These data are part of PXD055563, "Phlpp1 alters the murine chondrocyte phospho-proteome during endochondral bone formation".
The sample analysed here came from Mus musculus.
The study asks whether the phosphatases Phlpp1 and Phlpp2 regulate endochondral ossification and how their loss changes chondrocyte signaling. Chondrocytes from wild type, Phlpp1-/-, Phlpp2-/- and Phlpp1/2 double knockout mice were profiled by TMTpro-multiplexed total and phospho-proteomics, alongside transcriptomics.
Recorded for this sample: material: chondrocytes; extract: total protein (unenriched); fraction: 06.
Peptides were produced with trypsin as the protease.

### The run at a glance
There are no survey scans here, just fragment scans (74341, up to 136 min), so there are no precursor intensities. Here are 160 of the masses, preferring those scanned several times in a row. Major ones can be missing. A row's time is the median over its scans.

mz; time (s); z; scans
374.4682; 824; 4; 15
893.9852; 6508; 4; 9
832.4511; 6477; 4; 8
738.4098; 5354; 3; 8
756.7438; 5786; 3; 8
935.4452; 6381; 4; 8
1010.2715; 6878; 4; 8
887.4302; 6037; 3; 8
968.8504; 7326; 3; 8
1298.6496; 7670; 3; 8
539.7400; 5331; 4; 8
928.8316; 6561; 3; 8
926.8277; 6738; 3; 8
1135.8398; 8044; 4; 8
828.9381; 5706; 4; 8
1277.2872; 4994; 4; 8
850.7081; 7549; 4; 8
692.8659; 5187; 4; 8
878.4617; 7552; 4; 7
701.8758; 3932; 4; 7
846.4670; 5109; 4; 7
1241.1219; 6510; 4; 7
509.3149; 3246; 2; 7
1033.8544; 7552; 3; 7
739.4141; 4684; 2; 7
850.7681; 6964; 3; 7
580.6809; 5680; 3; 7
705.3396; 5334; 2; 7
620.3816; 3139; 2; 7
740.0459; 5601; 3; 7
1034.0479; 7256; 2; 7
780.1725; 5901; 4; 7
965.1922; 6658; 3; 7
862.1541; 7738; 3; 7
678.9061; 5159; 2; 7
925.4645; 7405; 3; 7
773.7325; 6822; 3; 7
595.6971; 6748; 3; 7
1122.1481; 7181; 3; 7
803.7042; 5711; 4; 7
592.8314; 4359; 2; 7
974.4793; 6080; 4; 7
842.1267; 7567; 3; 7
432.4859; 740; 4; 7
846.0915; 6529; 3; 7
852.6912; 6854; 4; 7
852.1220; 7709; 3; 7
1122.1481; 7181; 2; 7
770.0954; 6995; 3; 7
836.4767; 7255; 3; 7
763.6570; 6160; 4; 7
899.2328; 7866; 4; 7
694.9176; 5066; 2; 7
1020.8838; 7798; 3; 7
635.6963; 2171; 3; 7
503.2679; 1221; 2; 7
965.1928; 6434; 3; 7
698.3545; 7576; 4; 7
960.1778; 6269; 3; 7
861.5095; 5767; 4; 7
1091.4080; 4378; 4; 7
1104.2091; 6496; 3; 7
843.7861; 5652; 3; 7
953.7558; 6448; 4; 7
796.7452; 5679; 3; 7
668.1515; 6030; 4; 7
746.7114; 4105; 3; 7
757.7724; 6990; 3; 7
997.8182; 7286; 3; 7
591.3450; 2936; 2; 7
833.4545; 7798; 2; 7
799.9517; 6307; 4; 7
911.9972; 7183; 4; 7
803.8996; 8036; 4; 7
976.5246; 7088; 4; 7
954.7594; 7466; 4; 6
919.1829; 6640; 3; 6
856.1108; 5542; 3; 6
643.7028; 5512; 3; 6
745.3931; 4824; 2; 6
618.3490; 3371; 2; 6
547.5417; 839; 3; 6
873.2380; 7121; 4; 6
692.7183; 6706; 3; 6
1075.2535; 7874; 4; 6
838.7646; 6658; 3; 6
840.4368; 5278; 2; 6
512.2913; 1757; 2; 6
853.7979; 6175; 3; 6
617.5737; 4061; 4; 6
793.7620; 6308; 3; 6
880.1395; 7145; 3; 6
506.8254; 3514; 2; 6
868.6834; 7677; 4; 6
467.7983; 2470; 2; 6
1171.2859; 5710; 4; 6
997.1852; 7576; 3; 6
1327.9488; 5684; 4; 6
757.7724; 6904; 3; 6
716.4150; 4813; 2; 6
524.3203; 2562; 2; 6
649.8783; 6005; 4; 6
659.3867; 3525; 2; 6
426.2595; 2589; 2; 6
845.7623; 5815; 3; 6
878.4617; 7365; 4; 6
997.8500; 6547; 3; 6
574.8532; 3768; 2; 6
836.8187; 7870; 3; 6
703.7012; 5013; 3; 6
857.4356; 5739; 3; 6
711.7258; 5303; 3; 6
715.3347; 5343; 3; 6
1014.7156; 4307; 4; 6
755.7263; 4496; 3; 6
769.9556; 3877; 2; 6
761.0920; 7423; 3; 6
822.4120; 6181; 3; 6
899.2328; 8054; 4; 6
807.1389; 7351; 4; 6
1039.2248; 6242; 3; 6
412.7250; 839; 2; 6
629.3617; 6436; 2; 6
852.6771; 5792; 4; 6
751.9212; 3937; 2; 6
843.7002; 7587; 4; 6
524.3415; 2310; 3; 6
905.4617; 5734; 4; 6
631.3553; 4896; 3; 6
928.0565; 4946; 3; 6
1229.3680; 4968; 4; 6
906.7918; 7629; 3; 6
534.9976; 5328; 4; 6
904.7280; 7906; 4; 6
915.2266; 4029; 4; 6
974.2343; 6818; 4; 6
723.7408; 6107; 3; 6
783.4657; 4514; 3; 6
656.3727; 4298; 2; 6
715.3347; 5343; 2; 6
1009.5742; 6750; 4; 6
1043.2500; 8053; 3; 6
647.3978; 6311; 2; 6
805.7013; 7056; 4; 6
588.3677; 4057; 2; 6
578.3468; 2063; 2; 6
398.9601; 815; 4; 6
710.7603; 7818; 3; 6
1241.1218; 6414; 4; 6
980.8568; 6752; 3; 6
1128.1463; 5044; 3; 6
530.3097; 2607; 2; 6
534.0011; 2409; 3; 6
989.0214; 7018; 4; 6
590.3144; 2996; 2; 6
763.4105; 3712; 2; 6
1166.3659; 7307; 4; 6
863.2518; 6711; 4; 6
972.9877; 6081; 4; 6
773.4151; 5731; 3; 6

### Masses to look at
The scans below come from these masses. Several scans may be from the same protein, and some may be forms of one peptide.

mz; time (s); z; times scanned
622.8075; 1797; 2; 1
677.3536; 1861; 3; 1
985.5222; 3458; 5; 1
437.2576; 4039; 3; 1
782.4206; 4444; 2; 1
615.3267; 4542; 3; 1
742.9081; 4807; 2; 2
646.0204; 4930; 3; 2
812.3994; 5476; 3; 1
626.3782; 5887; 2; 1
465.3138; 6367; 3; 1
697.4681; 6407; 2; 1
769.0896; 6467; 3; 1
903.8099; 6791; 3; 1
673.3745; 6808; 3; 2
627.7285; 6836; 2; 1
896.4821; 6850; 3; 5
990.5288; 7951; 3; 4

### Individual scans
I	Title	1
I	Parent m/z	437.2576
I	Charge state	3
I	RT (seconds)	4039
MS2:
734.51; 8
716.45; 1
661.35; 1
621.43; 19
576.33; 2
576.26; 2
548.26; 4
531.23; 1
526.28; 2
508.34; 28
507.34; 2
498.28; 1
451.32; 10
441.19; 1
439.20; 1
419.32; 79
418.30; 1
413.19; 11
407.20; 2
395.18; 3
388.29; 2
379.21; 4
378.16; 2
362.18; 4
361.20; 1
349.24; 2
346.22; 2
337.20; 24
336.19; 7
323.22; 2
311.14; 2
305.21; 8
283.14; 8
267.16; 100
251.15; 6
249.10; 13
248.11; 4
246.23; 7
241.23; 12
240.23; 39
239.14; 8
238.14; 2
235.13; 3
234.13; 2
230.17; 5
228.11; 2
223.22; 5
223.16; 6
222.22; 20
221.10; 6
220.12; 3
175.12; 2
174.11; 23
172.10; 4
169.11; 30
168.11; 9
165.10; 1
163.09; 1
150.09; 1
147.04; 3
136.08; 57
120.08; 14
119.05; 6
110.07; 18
Best match: YFQHLLGK(tmtpro) (prob. 90%)
Source protein: Hypoxia up-regulated protein 1 (Hyou1, Q9JKR6)
Assignments: 110.07 is Imm-H, 120.08 is Imm-F, 136.08 is Imm-Y, 283.14 is a2, 305.21 is cleaved tag, 311.14 is b2, 379.21 is internal QHL, 413.19 is internal FQH, 439.20 is b3, 451.32 is y1, 508.34 is y2, 526.28 is internal FQHL, 548.26 is a4, 576.26 is b4, 621.43 is y3, 734.51 is y4

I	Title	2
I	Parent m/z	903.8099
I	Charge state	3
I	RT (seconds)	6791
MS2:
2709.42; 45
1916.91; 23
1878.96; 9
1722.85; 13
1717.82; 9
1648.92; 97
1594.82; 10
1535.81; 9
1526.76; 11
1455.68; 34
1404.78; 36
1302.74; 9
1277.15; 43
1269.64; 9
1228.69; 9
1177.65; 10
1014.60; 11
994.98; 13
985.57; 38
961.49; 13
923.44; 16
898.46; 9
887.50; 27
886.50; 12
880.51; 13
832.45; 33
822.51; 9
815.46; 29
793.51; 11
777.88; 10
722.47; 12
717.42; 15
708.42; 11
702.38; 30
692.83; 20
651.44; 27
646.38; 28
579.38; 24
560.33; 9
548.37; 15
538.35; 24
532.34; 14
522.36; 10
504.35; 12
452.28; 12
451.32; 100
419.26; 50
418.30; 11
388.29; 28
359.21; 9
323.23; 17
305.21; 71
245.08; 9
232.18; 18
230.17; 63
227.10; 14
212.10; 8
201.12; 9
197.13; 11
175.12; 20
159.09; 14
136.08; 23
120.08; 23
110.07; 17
Best match: no reliable match

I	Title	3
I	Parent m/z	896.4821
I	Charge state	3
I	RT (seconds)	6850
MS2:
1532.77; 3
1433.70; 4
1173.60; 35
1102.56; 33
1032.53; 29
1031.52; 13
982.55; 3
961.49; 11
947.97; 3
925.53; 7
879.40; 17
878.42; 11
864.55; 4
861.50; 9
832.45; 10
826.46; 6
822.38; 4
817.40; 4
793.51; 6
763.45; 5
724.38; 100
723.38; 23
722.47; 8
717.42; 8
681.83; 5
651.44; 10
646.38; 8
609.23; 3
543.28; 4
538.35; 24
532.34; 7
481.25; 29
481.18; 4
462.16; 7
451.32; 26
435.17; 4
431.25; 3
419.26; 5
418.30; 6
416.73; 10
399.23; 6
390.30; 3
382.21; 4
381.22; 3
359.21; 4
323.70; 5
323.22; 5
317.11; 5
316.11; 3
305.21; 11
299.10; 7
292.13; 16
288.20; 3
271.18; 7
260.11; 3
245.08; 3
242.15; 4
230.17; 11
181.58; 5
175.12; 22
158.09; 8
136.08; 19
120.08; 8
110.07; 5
Best match: (tmtpro)-NINADEAAAMGAVYQAAALSK(tmtpro) (prob. 99%)
Source protein: Hypoxia up-regulated protein 1 (Hyou1, Q9JKR6)
Assignments: 136.08 is Imm-Y, 260.11 is internal AMG, 305.21 is cleaved tag, 316.11 is internal ADE, 419.26 is b1, 451.32 is y1, 532.34 is b2, 538.35 is y2, 646.38 is b3, 651.44 is y3, 717.42 is b4, 722.47 is y4, 793.51 is y5, 832.45 is b5, 864.55 is y6, 961.49 is b6, 1032.53 is b7, 1433.70 is b12, 1532.77 is b13

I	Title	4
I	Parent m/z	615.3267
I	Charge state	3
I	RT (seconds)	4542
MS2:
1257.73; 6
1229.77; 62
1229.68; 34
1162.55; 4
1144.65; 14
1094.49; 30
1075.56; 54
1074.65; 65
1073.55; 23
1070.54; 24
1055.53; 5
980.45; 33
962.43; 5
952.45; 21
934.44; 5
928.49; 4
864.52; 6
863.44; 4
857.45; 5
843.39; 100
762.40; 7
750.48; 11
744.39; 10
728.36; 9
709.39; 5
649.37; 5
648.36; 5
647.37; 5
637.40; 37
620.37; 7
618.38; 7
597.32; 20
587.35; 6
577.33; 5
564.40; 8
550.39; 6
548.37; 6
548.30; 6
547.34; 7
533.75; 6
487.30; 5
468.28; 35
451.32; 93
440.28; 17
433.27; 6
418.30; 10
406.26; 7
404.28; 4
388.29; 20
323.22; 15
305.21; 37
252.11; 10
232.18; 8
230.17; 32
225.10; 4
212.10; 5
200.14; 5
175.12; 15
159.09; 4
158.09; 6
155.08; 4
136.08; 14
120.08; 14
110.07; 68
Best match: (tmtpro)-YEMDHNIWK(tmtpro) (prob. 99%)
Source protein: Nuclear pore complex protein Nup107 (Nup107, Q8BH74)
Assignments: 110.07 is Imm-H, 136.08 is Imm-Y, 159.09 is Imm-W, 252.11 is internal HN, 305.21 is cleaved tag, 440.28 is a1, 451.32 is y1, 468.28 is b1, 597.32 is b2, 620.37 is y2-NH3, 637.40 is y2, 728.36 is b3, 750.48 is y3, 843.39 is b4, 864.52 is y4, 952.45 is a5, 962.43 is b5-H2O, 980.45 is b5, 1094.49 is b6

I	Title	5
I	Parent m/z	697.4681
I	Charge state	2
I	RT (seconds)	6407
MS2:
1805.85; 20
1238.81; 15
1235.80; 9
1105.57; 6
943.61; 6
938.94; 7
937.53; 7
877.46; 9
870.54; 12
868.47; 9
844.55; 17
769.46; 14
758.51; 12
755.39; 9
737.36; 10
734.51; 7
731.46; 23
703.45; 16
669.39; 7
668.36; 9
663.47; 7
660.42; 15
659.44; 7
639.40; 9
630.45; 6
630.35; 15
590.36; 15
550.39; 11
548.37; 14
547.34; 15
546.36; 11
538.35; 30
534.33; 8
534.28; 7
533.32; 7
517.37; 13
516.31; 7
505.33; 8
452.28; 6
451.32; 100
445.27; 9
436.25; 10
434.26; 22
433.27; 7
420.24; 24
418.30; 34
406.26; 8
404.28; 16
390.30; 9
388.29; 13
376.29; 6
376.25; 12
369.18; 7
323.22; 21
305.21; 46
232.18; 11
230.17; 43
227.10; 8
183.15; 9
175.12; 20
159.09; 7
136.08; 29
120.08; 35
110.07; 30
Best match: (tmtpro)-ELLALVK(tmtpro) (prob. 98%)
Source protein: CDK5 regulatory subunit-associated protein 3 (Cdk5rap3, Q99LM2)
Assignments: 305.21 is cleaved tag, 406.26 is a1, 434.26 is b1, 451.32 is y1, 547.34 is b2, 550.39 is y2, 660.42 is b3, 663.47 is y3, 731.46 is b4, 734.51 is y4, 844.55 is b5, 943.61 is b6

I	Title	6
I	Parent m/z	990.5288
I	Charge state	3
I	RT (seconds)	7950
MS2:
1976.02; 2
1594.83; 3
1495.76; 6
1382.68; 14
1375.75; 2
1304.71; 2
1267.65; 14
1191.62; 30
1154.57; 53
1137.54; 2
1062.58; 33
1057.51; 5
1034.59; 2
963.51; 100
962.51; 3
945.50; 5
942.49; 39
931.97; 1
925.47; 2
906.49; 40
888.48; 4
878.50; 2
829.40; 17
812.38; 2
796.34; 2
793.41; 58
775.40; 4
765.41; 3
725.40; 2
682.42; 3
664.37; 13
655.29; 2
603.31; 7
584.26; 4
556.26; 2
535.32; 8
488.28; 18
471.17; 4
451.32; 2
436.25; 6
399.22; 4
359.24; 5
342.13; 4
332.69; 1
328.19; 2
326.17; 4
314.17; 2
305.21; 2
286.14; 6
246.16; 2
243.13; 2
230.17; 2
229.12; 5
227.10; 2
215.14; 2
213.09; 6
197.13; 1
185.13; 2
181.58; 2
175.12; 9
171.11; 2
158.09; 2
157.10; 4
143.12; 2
Best match: (tmtpro)-MVEEIGVELAVLDLPDLPEDELAR (prob. 99%)
Source protein: Hypoxia up-regulated protein 1 (Hyou1, Q9JKR6)
Assignments: 143.12 is internal IG-CO, 157.10 is internal GV, 158.09 is y1-NH3, 171.11 is internal IG, 175.12 is y1, 185.13 is internal LA, 213.09 is internal PD, 215.14 is internal EI-CO, 227.10 is internal PE, 229.12 is internal VE, 243.13 is internal EI, 246.16 is y2, 286.14 is internal GVE, 305.21 is cleaved tag, 314.17 is internal ELA, 326.17 is internal DLP, 328.19 is internal VLD, 342.13 is internal PED, 359.24 is y3, 399.22 is internal EIGV, 436.25 is b1, 471.17 is internal PEDE, 488.28 is y4, 535.32 is b2, 584.26 is internal PEDEL, 603.31 is y5, 655.29 is internal PEDELA, 664.37 is b3, 765.41 is a4, 775.40 is b4-H2O, 793.41 is b4, 812.38 is y7-NH3, 829.40 is y7, 878.50 is a5, 888.48 is b5-H2O, 906.49 is b5, 925.47 is y8-NH3, 942.49 is y8, 945.50 is b6-H2O, 963.51 is b6, 1034.59 is a7, 1057.51 is y9, 1062.58 is b7, 1137.54 is y10-NH3, 1154.57 is y10, 1191.62 is b8, 1267.65 is y11, 1304.71 is b9, 1375.75 is b10, 1382.68 is y12, 1495.76 is y13, 1594.83 is y14

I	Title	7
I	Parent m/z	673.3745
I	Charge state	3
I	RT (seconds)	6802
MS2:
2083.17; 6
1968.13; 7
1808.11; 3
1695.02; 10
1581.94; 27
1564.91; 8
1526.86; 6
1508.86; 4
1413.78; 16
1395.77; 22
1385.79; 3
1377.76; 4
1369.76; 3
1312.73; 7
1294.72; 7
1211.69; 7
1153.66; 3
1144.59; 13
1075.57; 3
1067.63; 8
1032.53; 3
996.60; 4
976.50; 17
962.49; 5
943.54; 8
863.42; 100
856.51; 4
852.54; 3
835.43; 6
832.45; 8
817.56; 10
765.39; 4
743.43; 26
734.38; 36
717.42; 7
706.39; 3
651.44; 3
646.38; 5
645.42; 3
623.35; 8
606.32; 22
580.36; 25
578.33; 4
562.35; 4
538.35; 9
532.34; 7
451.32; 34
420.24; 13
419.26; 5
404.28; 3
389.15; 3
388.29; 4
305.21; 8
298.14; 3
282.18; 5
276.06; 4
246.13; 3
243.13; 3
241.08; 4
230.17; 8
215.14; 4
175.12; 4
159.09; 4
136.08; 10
Best match: (tmtpro)-DWQEIVSLYEK(tmtpro) (prob. 99%)
Source protein: CDK5 regulatory subunit-associated protein 3 (Cdk5rap3, Q99LM2)
Assignments: 136.08 is Imm-Y, 159.09 is Imm-W, 215.14 is internal EI-CO, 243.13 is internal EI, 305.21 is cleaved tag, 420.24 is b1, 451.32 is y1, 562.35 is y2-H2O, 578.33 is a2, 580.36 is y2, 606.32 is b2, 706.39 is a3, 734.38 is b3, 743.43 is y3, 835.43 is a4, 856.51 is y4, 863.42 is b4, 943.54 is y5, 976.50 is b5, 1075.57 is b6, 1144.59 is b7-H2O, 1395.77 is y9-NH3

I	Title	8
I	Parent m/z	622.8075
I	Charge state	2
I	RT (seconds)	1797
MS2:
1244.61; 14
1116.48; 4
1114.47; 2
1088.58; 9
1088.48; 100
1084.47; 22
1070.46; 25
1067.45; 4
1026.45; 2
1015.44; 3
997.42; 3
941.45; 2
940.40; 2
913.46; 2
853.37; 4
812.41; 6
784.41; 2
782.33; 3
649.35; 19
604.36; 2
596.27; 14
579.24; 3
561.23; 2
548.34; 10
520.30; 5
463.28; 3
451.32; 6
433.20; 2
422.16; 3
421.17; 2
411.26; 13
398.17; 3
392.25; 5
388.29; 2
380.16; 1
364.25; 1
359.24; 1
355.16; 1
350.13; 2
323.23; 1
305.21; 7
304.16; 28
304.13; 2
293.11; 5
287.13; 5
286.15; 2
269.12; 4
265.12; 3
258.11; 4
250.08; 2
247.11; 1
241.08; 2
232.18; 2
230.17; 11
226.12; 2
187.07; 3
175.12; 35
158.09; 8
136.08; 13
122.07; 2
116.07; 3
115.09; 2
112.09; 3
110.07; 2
Best match: (tmtpro)-SAGEYEER (prob. 99%)
Source protein: Smoothelin (Smtn, Q921U8)
Assignments: 112.09 is Imm-R-NH3, 136.08 is Imm-Y, 158.09 is y1-NH3, 175.12 is y1, 258.11 is internal AGE, 286.15 is y2-H2O, 287.13 is y2-NH3, 304.16 is y2, 305.21 is cleaved tag, 350.13 is internal GEY, 364.25 is a1, 392.25 is b1, 421.17 is internal AGEY, 422.16 is internal EYE, 433.20 is y3, 463.28 is b2, 520.30 is b3, 579.24 is y4-NH3, 596.27 is y4, 649.35 is b4, 782.33 is y6, 784.41 is a5, 812.41 is b5, 853.37 is y7, 913.46 is a6, 941.45 is b6, 1244.61 is precursor

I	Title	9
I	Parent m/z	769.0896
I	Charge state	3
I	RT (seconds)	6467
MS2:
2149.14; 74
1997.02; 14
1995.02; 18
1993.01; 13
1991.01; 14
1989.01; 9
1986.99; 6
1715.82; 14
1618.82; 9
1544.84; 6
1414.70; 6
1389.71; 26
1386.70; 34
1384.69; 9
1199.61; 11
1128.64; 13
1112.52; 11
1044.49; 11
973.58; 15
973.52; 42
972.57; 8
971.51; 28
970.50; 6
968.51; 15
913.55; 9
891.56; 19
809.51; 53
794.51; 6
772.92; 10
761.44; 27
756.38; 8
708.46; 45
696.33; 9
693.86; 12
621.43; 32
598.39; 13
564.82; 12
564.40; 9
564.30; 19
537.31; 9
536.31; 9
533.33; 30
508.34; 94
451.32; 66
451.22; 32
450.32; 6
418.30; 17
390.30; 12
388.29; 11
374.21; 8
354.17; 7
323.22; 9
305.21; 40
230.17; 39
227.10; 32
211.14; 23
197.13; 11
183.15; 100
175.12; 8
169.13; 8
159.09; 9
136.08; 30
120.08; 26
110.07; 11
Best match: (tmtpro)-LDLDLTSDSQPPVFK(tmtpro) with a sodium ion in place of a proton (+21.982 Da); the site is not settled (prob. 90%)
Source protein: Transcription intermediary factor 1-beta (Trim28, Q62318)
Assignments: 120.08 is Imm-F, 305.21 is cleaved tag, 390.30 is a1, 418.30 is b1, 451.32 is y1, 533.33 is b2, 598.39 is y2, 761.44 is b4, 772.92 is y11++, 794.51 is y4, 891.56 is y5, 1199.61 is b8, 1386.70 is a10, 1414.70 is b10, 1544.84 is y11

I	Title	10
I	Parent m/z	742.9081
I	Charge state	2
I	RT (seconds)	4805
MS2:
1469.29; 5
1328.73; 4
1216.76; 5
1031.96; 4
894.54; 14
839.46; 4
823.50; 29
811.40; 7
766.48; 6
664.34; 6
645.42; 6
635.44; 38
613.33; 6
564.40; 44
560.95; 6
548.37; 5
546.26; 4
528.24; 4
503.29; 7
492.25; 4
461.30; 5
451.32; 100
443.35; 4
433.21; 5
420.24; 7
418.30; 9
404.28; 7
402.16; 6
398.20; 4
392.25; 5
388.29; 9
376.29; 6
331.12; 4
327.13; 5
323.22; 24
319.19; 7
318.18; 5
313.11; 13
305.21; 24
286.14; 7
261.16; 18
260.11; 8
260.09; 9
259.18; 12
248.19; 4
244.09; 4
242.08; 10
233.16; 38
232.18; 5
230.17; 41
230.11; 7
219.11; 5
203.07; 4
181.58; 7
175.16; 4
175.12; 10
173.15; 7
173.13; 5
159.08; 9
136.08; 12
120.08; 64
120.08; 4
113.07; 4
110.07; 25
Best match: FLGDSAAGMAIK(tmtpro) (prob. 99%)
Source protein: Hypoxia up-regulated protein 1 (Hyou1, Q9JKR6)
Assignments: 120.08 is Imm-F, 159.08 is internal SA, 203.07 is internal DS, 230.11 is internal SAA, 233.16 is a2, 242.08 is internal GDS-H2O, 260.09 is internal GDS, 260.11 is internal AGM, 261.16 is b2, 286.14 is internal LGD, 305.21 is cleaved tag, 318.18 is b3, 331.12 is internal GDSA, 433.21 is b4, 451.32 is y1, 564.40 is y2, 635.44 is y3, 766.48 is y4, 823.50 is y5, 894.54 is y6

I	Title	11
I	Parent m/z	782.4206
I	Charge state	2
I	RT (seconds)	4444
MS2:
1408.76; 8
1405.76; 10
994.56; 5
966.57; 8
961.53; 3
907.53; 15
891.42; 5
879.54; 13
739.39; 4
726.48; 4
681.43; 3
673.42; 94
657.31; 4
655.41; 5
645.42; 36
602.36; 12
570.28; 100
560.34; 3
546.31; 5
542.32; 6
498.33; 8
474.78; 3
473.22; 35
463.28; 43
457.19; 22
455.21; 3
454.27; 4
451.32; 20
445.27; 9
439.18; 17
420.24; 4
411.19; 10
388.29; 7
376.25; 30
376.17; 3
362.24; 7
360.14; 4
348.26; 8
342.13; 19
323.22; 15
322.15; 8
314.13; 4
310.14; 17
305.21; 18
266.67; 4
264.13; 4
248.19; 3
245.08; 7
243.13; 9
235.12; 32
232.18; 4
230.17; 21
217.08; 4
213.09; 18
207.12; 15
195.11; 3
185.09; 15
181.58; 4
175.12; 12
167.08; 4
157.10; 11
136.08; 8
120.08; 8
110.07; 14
Best match: (tmtpro)-ASPLPHSPPDEL (prob. 99%)
Source protein: Protein canopy homolog 3 (Cnpy3, Q9DAU1)
Assignments: 110.07 is Imm-H, 157.10 is internal SP-CO, 167.08 is internal SP-H2O, 185.09 is internal SP, 195.11 is internal PP, 207.12 is internal PH-CO, 213.09 is internal PD, 217.08 is internal DE-CO, 235.12 is internal PH, 243.13 is y2-H2O, 245.08 is internal DE, 305.21 is cleaved tag, 310.14 is internal PPD, 322.15 is internal PHS, 342.13 is internal PDE, 348.26 is a1, 376.17 is y3, 376.25 is b1, 439.18 is internal PPDE, 445.27 is b2-H2O, 454.27 is b6++, 455.21 is y4-H2O, 463.28 is b2, 473.22 is y4, 542.32 is b3-H2O, 546.31 is b8++, 560.34 is b3, 570.28 is y5, 645.42 is a4, 655.41 is b4-H2O, 657.31 is y6, 673.42 is b4, 879.54 is a6, 891.42 is y8, 907.53 is b6, 966.57 is a7, 994.56 is b7

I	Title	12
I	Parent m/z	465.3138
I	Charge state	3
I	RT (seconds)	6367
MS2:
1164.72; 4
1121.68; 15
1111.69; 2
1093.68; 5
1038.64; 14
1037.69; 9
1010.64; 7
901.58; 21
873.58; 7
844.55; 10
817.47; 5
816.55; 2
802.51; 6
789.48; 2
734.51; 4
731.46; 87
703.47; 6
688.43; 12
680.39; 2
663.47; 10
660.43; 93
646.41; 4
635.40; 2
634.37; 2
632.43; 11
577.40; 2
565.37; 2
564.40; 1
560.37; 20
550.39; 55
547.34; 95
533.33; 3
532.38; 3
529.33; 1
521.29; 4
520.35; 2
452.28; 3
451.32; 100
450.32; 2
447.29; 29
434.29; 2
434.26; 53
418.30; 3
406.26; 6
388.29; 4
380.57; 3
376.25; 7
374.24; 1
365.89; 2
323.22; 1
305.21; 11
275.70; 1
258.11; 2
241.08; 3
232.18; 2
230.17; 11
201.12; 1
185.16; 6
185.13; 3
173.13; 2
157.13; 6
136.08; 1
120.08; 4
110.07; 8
Same neutral mass as scan 5, in a different charge state. Shared peaks include scan 5's b2, b3, b4, b5, y1, y2, y3 and y4.
Best match: (tmtpro)-ELLALVK(tmtpro) (prob. 98%)
Source protein: CDK5 regulatory subunit-associated protein 3 (Cdk5rap3, Q99LM2)
Assignments: 157.13 is internal LA-CO, 185.13 is internal LA, 275.70 is y2++, 305.21 is cleaved tag, 406.26 is a1, 434.26 is b1, 434.29 is y1-NH3, 451.32 is y1, 529.33 is b2-H2O, 532.38 is y2-H2O, 547.34 is b2, 550.39 is y2, 632.43 is a3, 660.43 is b3, 663.47 is y3, 703.47 is a4, 731.46 is b4, 734.51 is y4, 816.55 is a5, 844.55 is b5

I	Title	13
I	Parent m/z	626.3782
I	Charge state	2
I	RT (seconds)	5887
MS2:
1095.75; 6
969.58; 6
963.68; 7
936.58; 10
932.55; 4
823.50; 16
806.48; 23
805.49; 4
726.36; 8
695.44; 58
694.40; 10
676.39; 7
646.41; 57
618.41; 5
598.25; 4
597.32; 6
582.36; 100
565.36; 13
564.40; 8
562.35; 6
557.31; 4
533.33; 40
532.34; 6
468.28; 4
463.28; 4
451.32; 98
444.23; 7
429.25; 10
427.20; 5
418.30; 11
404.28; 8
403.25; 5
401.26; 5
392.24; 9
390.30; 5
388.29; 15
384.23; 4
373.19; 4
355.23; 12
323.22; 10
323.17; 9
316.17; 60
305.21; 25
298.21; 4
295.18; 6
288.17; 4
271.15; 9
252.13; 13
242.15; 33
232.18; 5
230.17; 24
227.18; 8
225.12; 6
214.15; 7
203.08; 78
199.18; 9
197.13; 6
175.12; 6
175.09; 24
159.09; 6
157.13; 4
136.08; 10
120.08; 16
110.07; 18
Best match: MAILQIMK(tmtpro) (prob. 99%)
Source protein: Transcription intermediary factor 1-beta (Trim28, Q62318)
Assignments: 175.09 is a2, 199.18 is internal IL-CO, 203.08 is b2, 214.15 is internal LQ-CO, 227.18 is internal IL, 242.15 is internal LQ, 288.17 is a3, 298.21 is internal AIL, 305.21 is cleaved tag, 316.17 is b3, 355.23 is internal ILQ, 373.19 is internal QIM, 401.26 is a4, 429.25 is b4, 451.32 is y1, 557.31 is b5, 582.36 is y2, 695.44 is y3, 805.49 is y4-H2O, 806.48 is y4-NH3, 823.50 is y4, 936.58 is y5

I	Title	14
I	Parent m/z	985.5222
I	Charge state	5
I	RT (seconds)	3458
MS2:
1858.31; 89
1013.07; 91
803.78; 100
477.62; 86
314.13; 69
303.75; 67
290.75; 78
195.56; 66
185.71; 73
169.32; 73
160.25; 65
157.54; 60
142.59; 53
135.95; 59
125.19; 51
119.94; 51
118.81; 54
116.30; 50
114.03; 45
Best match: no reliable match

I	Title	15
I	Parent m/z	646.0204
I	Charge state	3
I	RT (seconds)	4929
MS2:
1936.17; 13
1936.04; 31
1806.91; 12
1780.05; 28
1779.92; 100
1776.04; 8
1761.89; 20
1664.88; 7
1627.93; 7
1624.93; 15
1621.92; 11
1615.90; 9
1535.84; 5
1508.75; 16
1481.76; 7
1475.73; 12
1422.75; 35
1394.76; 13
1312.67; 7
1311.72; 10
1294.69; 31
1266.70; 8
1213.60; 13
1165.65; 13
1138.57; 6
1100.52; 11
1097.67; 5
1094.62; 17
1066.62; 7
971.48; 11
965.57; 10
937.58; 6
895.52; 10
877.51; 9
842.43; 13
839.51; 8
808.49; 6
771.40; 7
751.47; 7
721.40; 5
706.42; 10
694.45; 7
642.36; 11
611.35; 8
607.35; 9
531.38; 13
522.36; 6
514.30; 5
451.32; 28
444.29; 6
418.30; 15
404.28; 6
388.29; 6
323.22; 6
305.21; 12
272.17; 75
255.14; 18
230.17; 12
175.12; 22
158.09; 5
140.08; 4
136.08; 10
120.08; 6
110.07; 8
Best match: (tmtpro)-RYVLEEAEQLEPR (prob. 99%)
Source protein: Pre-mRNA-splicing factor 38A (Prpf38a, Q4FK66)
Assignments: 136.08 is Imm-Y, 158.09 is y1-NH3, 175.12 is y1, 255.14 is y2-NH3, 272.17 is y2, 305.21 is cleaved tag, 514.30 is y4, 607.35 is b2-NH3, 642.36 is y5, 706.42 is b3-NH3, 771.40 is y6, 842.43 is y7, 937.58 is a5, 965.57 is b5, 971.48 is y8, 1066.62 is a6, 1094.62 is b6, 1100.52 is y9, 1165.65 is b7, 1213.60 is y10, 1266.70 is a8, 1294.69 is b8, 1312.67 is y11, 1394.76 is a9, 1422.75 is b9, 1475.73 is y12, 1535.84 is b10, 1664.88 is b11, 1936.04 is precursor

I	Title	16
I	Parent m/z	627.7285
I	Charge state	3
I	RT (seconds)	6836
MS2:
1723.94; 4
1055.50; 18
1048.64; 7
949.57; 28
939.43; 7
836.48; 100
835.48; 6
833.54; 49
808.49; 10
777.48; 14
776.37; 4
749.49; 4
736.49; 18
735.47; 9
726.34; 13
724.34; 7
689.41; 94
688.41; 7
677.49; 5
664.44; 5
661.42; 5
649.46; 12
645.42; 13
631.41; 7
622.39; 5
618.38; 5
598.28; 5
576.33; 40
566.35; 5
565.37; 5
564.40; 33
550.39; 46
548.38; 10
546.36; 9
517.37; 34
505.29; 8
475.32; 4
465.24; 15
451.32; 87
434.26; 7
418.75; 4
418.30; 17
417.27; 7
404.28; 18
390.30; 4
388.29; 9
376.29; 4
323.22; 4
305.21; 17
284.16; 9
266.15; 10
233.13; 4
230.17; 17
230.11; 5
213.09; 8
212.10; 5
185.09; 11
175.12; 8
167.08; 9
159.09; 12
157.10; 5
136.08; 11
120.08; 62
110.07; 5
Best match: (tmtpro)-EAALFIVPSVVK(tmtpro) (prob. 99%)
Source protein: Krev interaction trapped protein 1 (Krit1, Q6S5J6)
Assignments: 120.08 is Imm-F, 157.10 is internal PS-CO, 167.08 is internal PS-H2O, 185.09 is internal PS, 266.15 is internal VPS-H2O, 284.16 is internal VPS, 305.21 is cleaved tag, 417.27 is y5++, 434.26 is b1, 451.32 is y1, 505.29 is b2, 550.39 is y2, 576.33 is b3, 649.46 is y3, 661.42 is a4, 689.41 is b4, 736.49 is y4, 808.49 is a5, 833.54 is y5, 836.48 is b5, 949.57 is b6, 1048.64 is b7

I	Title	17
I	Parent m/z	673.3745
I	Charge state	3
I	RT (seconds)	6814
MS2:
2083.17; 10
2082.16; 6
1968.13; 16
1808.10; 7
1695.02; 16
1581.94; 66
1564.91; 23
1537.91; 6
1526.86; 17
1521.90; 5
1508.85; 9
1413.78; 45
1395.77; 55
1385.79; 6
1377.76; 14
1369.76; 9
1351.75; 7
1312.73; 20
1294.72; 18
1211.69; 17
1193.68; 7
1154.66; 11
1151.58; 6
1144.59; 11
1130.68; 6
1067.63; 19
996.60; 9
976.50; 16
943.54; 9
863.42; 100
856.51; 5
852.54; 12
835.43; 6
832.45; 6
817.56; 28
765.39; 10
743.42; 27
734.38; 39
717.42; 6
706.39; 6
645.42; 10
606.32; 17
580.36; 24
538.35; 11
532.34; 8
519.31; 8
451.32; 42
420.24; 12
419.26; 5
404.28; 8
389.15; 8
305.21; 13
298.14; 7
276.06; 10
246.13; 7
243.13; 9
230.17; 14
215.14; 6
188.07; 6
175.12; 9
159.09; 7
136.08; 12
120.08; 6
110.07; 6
The same precursor as scan 7 and at about the same time. Shared peaks include scan 7's b3, b4, b5, y1, y2, y3, y4 and y5.
Best match: (tmtpro)-DWQEIVSLYEK(tmtpro) (prob. 99%)
Source protein: CDK5 regulatory subunit-associated protein 3 (Cdk5rap3, Q99LM2)
Assignments: 136.08 is Imm-Y, 159.09 is Imm-W, 305.21 is cleaved tag, 420.24 is b1, 451.32 is y1, 580.36 is y2, 606.32 is b2, 706.39 is a3, 734.38 is b3, 743.42 is y3, 835.43 is a4, 856.51 is y4, 863.42 is b4, 943.54 is y5, 976.50 is b5, 1144.59 is b7-H2O, 1395.77 is y9-NH3

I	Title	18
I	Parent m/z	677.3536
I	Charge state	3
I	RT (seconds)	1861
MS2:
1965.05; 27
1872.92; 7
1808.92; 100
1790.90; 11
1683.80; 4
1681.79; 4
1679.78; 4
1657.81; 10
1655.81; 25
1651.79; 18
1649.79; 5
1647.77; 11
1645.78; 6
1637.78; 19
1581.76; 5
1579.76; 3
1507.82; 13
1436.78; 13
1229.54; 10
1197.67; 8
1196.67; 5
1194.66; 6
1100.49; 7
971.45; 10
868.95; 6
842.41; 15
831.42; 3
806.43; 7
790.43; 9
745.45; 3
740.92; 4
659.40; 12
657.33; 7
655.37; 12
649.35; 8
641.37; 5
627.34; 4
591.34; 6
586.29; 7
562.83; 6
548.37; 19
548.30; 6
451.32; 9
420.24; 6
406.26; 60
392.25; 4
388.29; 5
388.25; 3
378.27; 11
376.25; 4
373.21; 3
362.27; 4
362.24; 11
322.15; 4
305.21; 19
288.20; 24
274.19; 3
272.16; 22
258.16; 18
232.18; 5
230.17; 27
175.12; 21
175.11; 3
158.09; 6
Best match: (tmtpro)-K(tmtpro)EEEGQAGAAEM(ox)R (prob. 90%)
Source protein: CDK5 regulatory subunit-associated protein 3 (Cdk5rap3, Q99LM2)
Assignments: 158.09 is y1-NH3, 175.12 is y1, 258.16 is y2-CH4SO, 305.21 is cleaved tag, 322.15 is y2, 562.83 is b4++, 586.29 is y6-CH4SO, 591.34 is b5++, 655.37 is b6++, 657.33 is y7-CH4SO, 790.43 is b10++, 842.41 is y9-CH4SO, 971.45 is y10-CH4SO, 1100.49 is y11-CH4SO, 1229.54 is y12-CH4SO

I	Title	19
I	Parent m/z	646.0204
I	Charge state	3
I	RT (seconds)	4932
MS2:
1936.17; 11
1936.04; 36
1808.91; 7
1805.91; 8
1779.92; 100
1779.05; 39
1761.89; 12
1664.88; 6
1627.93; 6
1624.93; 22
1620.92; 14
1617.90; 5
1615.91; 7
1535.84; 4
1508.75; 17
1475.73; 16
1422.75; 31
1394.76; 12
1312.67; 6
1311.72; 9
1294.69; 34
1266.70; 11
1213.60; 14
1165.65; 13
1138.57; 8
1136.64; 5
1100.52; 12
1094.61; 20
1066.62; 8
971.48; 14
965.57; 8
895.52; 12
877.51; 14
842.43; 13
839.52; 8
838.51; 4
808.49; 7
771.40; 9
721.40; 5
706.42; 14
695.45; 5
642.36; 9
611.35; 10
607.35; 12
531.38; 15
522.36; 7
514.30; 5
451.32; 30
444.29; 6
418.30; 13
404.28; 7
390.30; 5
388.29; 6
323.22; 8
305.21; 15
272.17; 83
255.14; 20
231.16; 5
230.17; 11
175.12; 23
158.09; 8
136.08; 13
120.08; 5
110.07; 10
Same precursor as scan 15 and at about the same time. The peaks in common include scan 15's y5, y6, y7, y8, y9, y10, y11 and y12.
Best match: (tmtpro)-RYVLEEAEQLEPR (prob. 99%)
Source protein: Pre-mRNA-splicing factor 38A (Prpf38a, Q4FK66)
Assignments: 136.08 is Imm-Y, 158.09 is y1-NH3, 175.12 is y1, 231.16 is b1++, 255.14 is y2-NH3, 272.17 is y2, 305.21 is cleaved tag, 514.30 is y4, 607.35 is b2-NH3, 642.36 is y5, 695.45 is a3, 706.42 is b3-NH3, 771.40 is y6, 842.43 is y7, 965.57 is b5, 971.48 is y8, 1066.62 is a6, 1094.61 is b6, 1100.52 is y9, 1165.65 is b7, 1213.60 is y10, 1266.70 is a8, 1294.69 is b8, 1312.67 is y11, 1394.76 is a9, 1422.75 is b9, 1475.73 is y12, 1535.84 is b10, 1664.88 is b11, 1936.04 is precursor

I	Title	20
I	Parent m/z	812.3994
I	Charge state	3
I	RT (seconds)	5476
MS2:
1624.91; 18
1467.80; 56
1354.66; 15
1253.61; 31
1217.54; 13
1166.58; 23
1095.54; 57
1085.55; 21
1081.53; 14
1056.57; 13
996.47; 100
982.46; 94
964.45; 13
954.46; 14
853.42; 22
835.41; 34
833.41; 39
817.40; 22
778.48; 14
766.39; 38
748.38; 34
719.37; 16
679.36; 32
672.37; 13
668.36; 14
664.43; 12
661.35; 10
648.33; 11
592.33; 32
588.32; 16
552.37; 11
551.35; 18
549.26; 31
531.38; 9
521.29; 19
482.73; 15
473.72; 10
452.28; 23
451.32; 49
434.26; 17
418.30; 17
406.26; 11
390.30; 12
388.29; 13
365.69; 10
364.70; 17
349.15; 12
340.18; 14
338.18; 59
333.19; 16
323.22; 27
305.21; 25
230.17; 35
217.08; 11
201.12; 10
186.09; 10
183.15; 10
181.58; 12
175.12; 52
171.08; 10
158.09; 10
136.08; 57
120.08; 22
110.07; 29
Best match: (tmtpro)-ESASSSEVTSAVYNAVSEGTR (prob. 99%)
Source protein: Zinc transporter ZIP6 (Slc39a6, Q8C145)
Assignments: 136.08 is Imm-Y, 158.09 is y1-NH3, 175.12 is y1, 186.09 is internal NA, 201.12 is internal VT, 217.08 is internal SE, 305.21 is cleaved tag, 333.19 is y3, 349.15 is internal YNA, 406.26 is a1, 434.26 is b1, 521.29 is b2, 549.26 is y5, 592.33 is b3, 648.33 is y6, 661.35 is b4-H2O, 679.36 is b4, 719.37 is y7, 748.38 is b5-H2O, 766.39 is b5, 833.41 is y8, 835.41 is y16++, 853.42 is b6, 954.46 is a7, 964.45 is b7-H2O, 982.46 is b7, 996.47 is y9, 1081.53 is b8, 1095.54 is y10, 1166.58 is y11, 1253.61 is y12, 1354.66 is y13

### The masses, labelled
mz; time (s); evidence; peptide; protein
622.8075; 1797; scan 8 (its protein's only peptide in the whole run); (tmtpro)-SAGEYEER; Smtn (rests on one peptide)
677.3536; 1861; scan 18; (tmtpro)-K(tmtpro)EEEGQAGAAEM(ox)R; Cdk5rap3
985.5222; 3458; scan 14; unknown; -
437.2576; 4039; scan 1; YFQHLLGK(tmtpro); Hyou1
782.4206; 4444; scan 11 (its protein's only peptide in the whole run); (tmtpro)-ASPLPHSPPDEL; Cnpy3 (rests on one peptide)
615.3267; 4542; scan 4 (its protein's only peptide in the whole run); (tmtpro)-YEMDHNIWK(tmtpro); Nup107 (rests on one peptide)
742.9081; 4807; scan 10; FLGDSAAGMAIK(tmtpro); Hyou1
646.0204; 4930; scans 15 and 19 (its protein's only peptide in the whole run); (tmtpro)-RYVLEEAEQLEPR; Prpf38a (rests on one peptide)
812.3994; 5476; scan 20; (tmtpro)-ESASSSEVTSAVYNAVSEGTR; Slc39a6
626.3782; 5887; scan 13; MAILQIMK(tmtpro); Trim28
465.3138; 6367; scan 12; (tmtpro)-ELLALVK(tmtpro); Cdk5rap3
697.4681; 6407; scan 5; (tmtpro)-ELLALVK(tmtpro); Cdk5rap3
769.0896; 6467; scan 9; (tmtpro)-LDLDLTSDSQPPVFK(tmtpro) and a sodium ion in place of a proton (+21.982 Da), position not fixed by the fragments; Trim28
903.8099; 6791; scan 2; unknown; -
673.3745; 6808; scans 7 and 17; (tmtpro)-DWQEIVSLYEK(tmtpro); Cdk5rap3
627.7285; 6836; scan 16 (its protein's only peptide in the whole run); (tmtpro)-EAALFIVPSVVK(tmtpro); Krit1 (rests on one peptide)
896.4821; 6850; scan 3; (tmtpro)-NINADEAAAMGAVYQAAALSK(tmtpro); Hyou1
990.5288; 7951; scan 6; (tmtpro)-MVEEIGVELAVLDLPDLPEDELAR; Hyou1

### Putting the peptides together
- Scans 1, 3, 6 and 10: 4 peptides of Hypoxia up-regulated protein 1 (Hyou1, Q9JKR6). These scans cover residues 80-91, 99-106, 408-428 and 695-718 of its 999 residues.
- Scans 5, 7, 12, 17 and 18: 3 peptides of CDK5 regulatory subunit-associated protein 3 (Cdk5rap3, Q99LM2). These scans cover residues 96-106, 146-158 and 178-184 of its 503 residues.
- Scans 9 and 13: 2 peptides of Transcription intermediary factor 1-beta (Trim28, Q62318). These scans cover residues 298-305 and 493-507 of its 834 residues.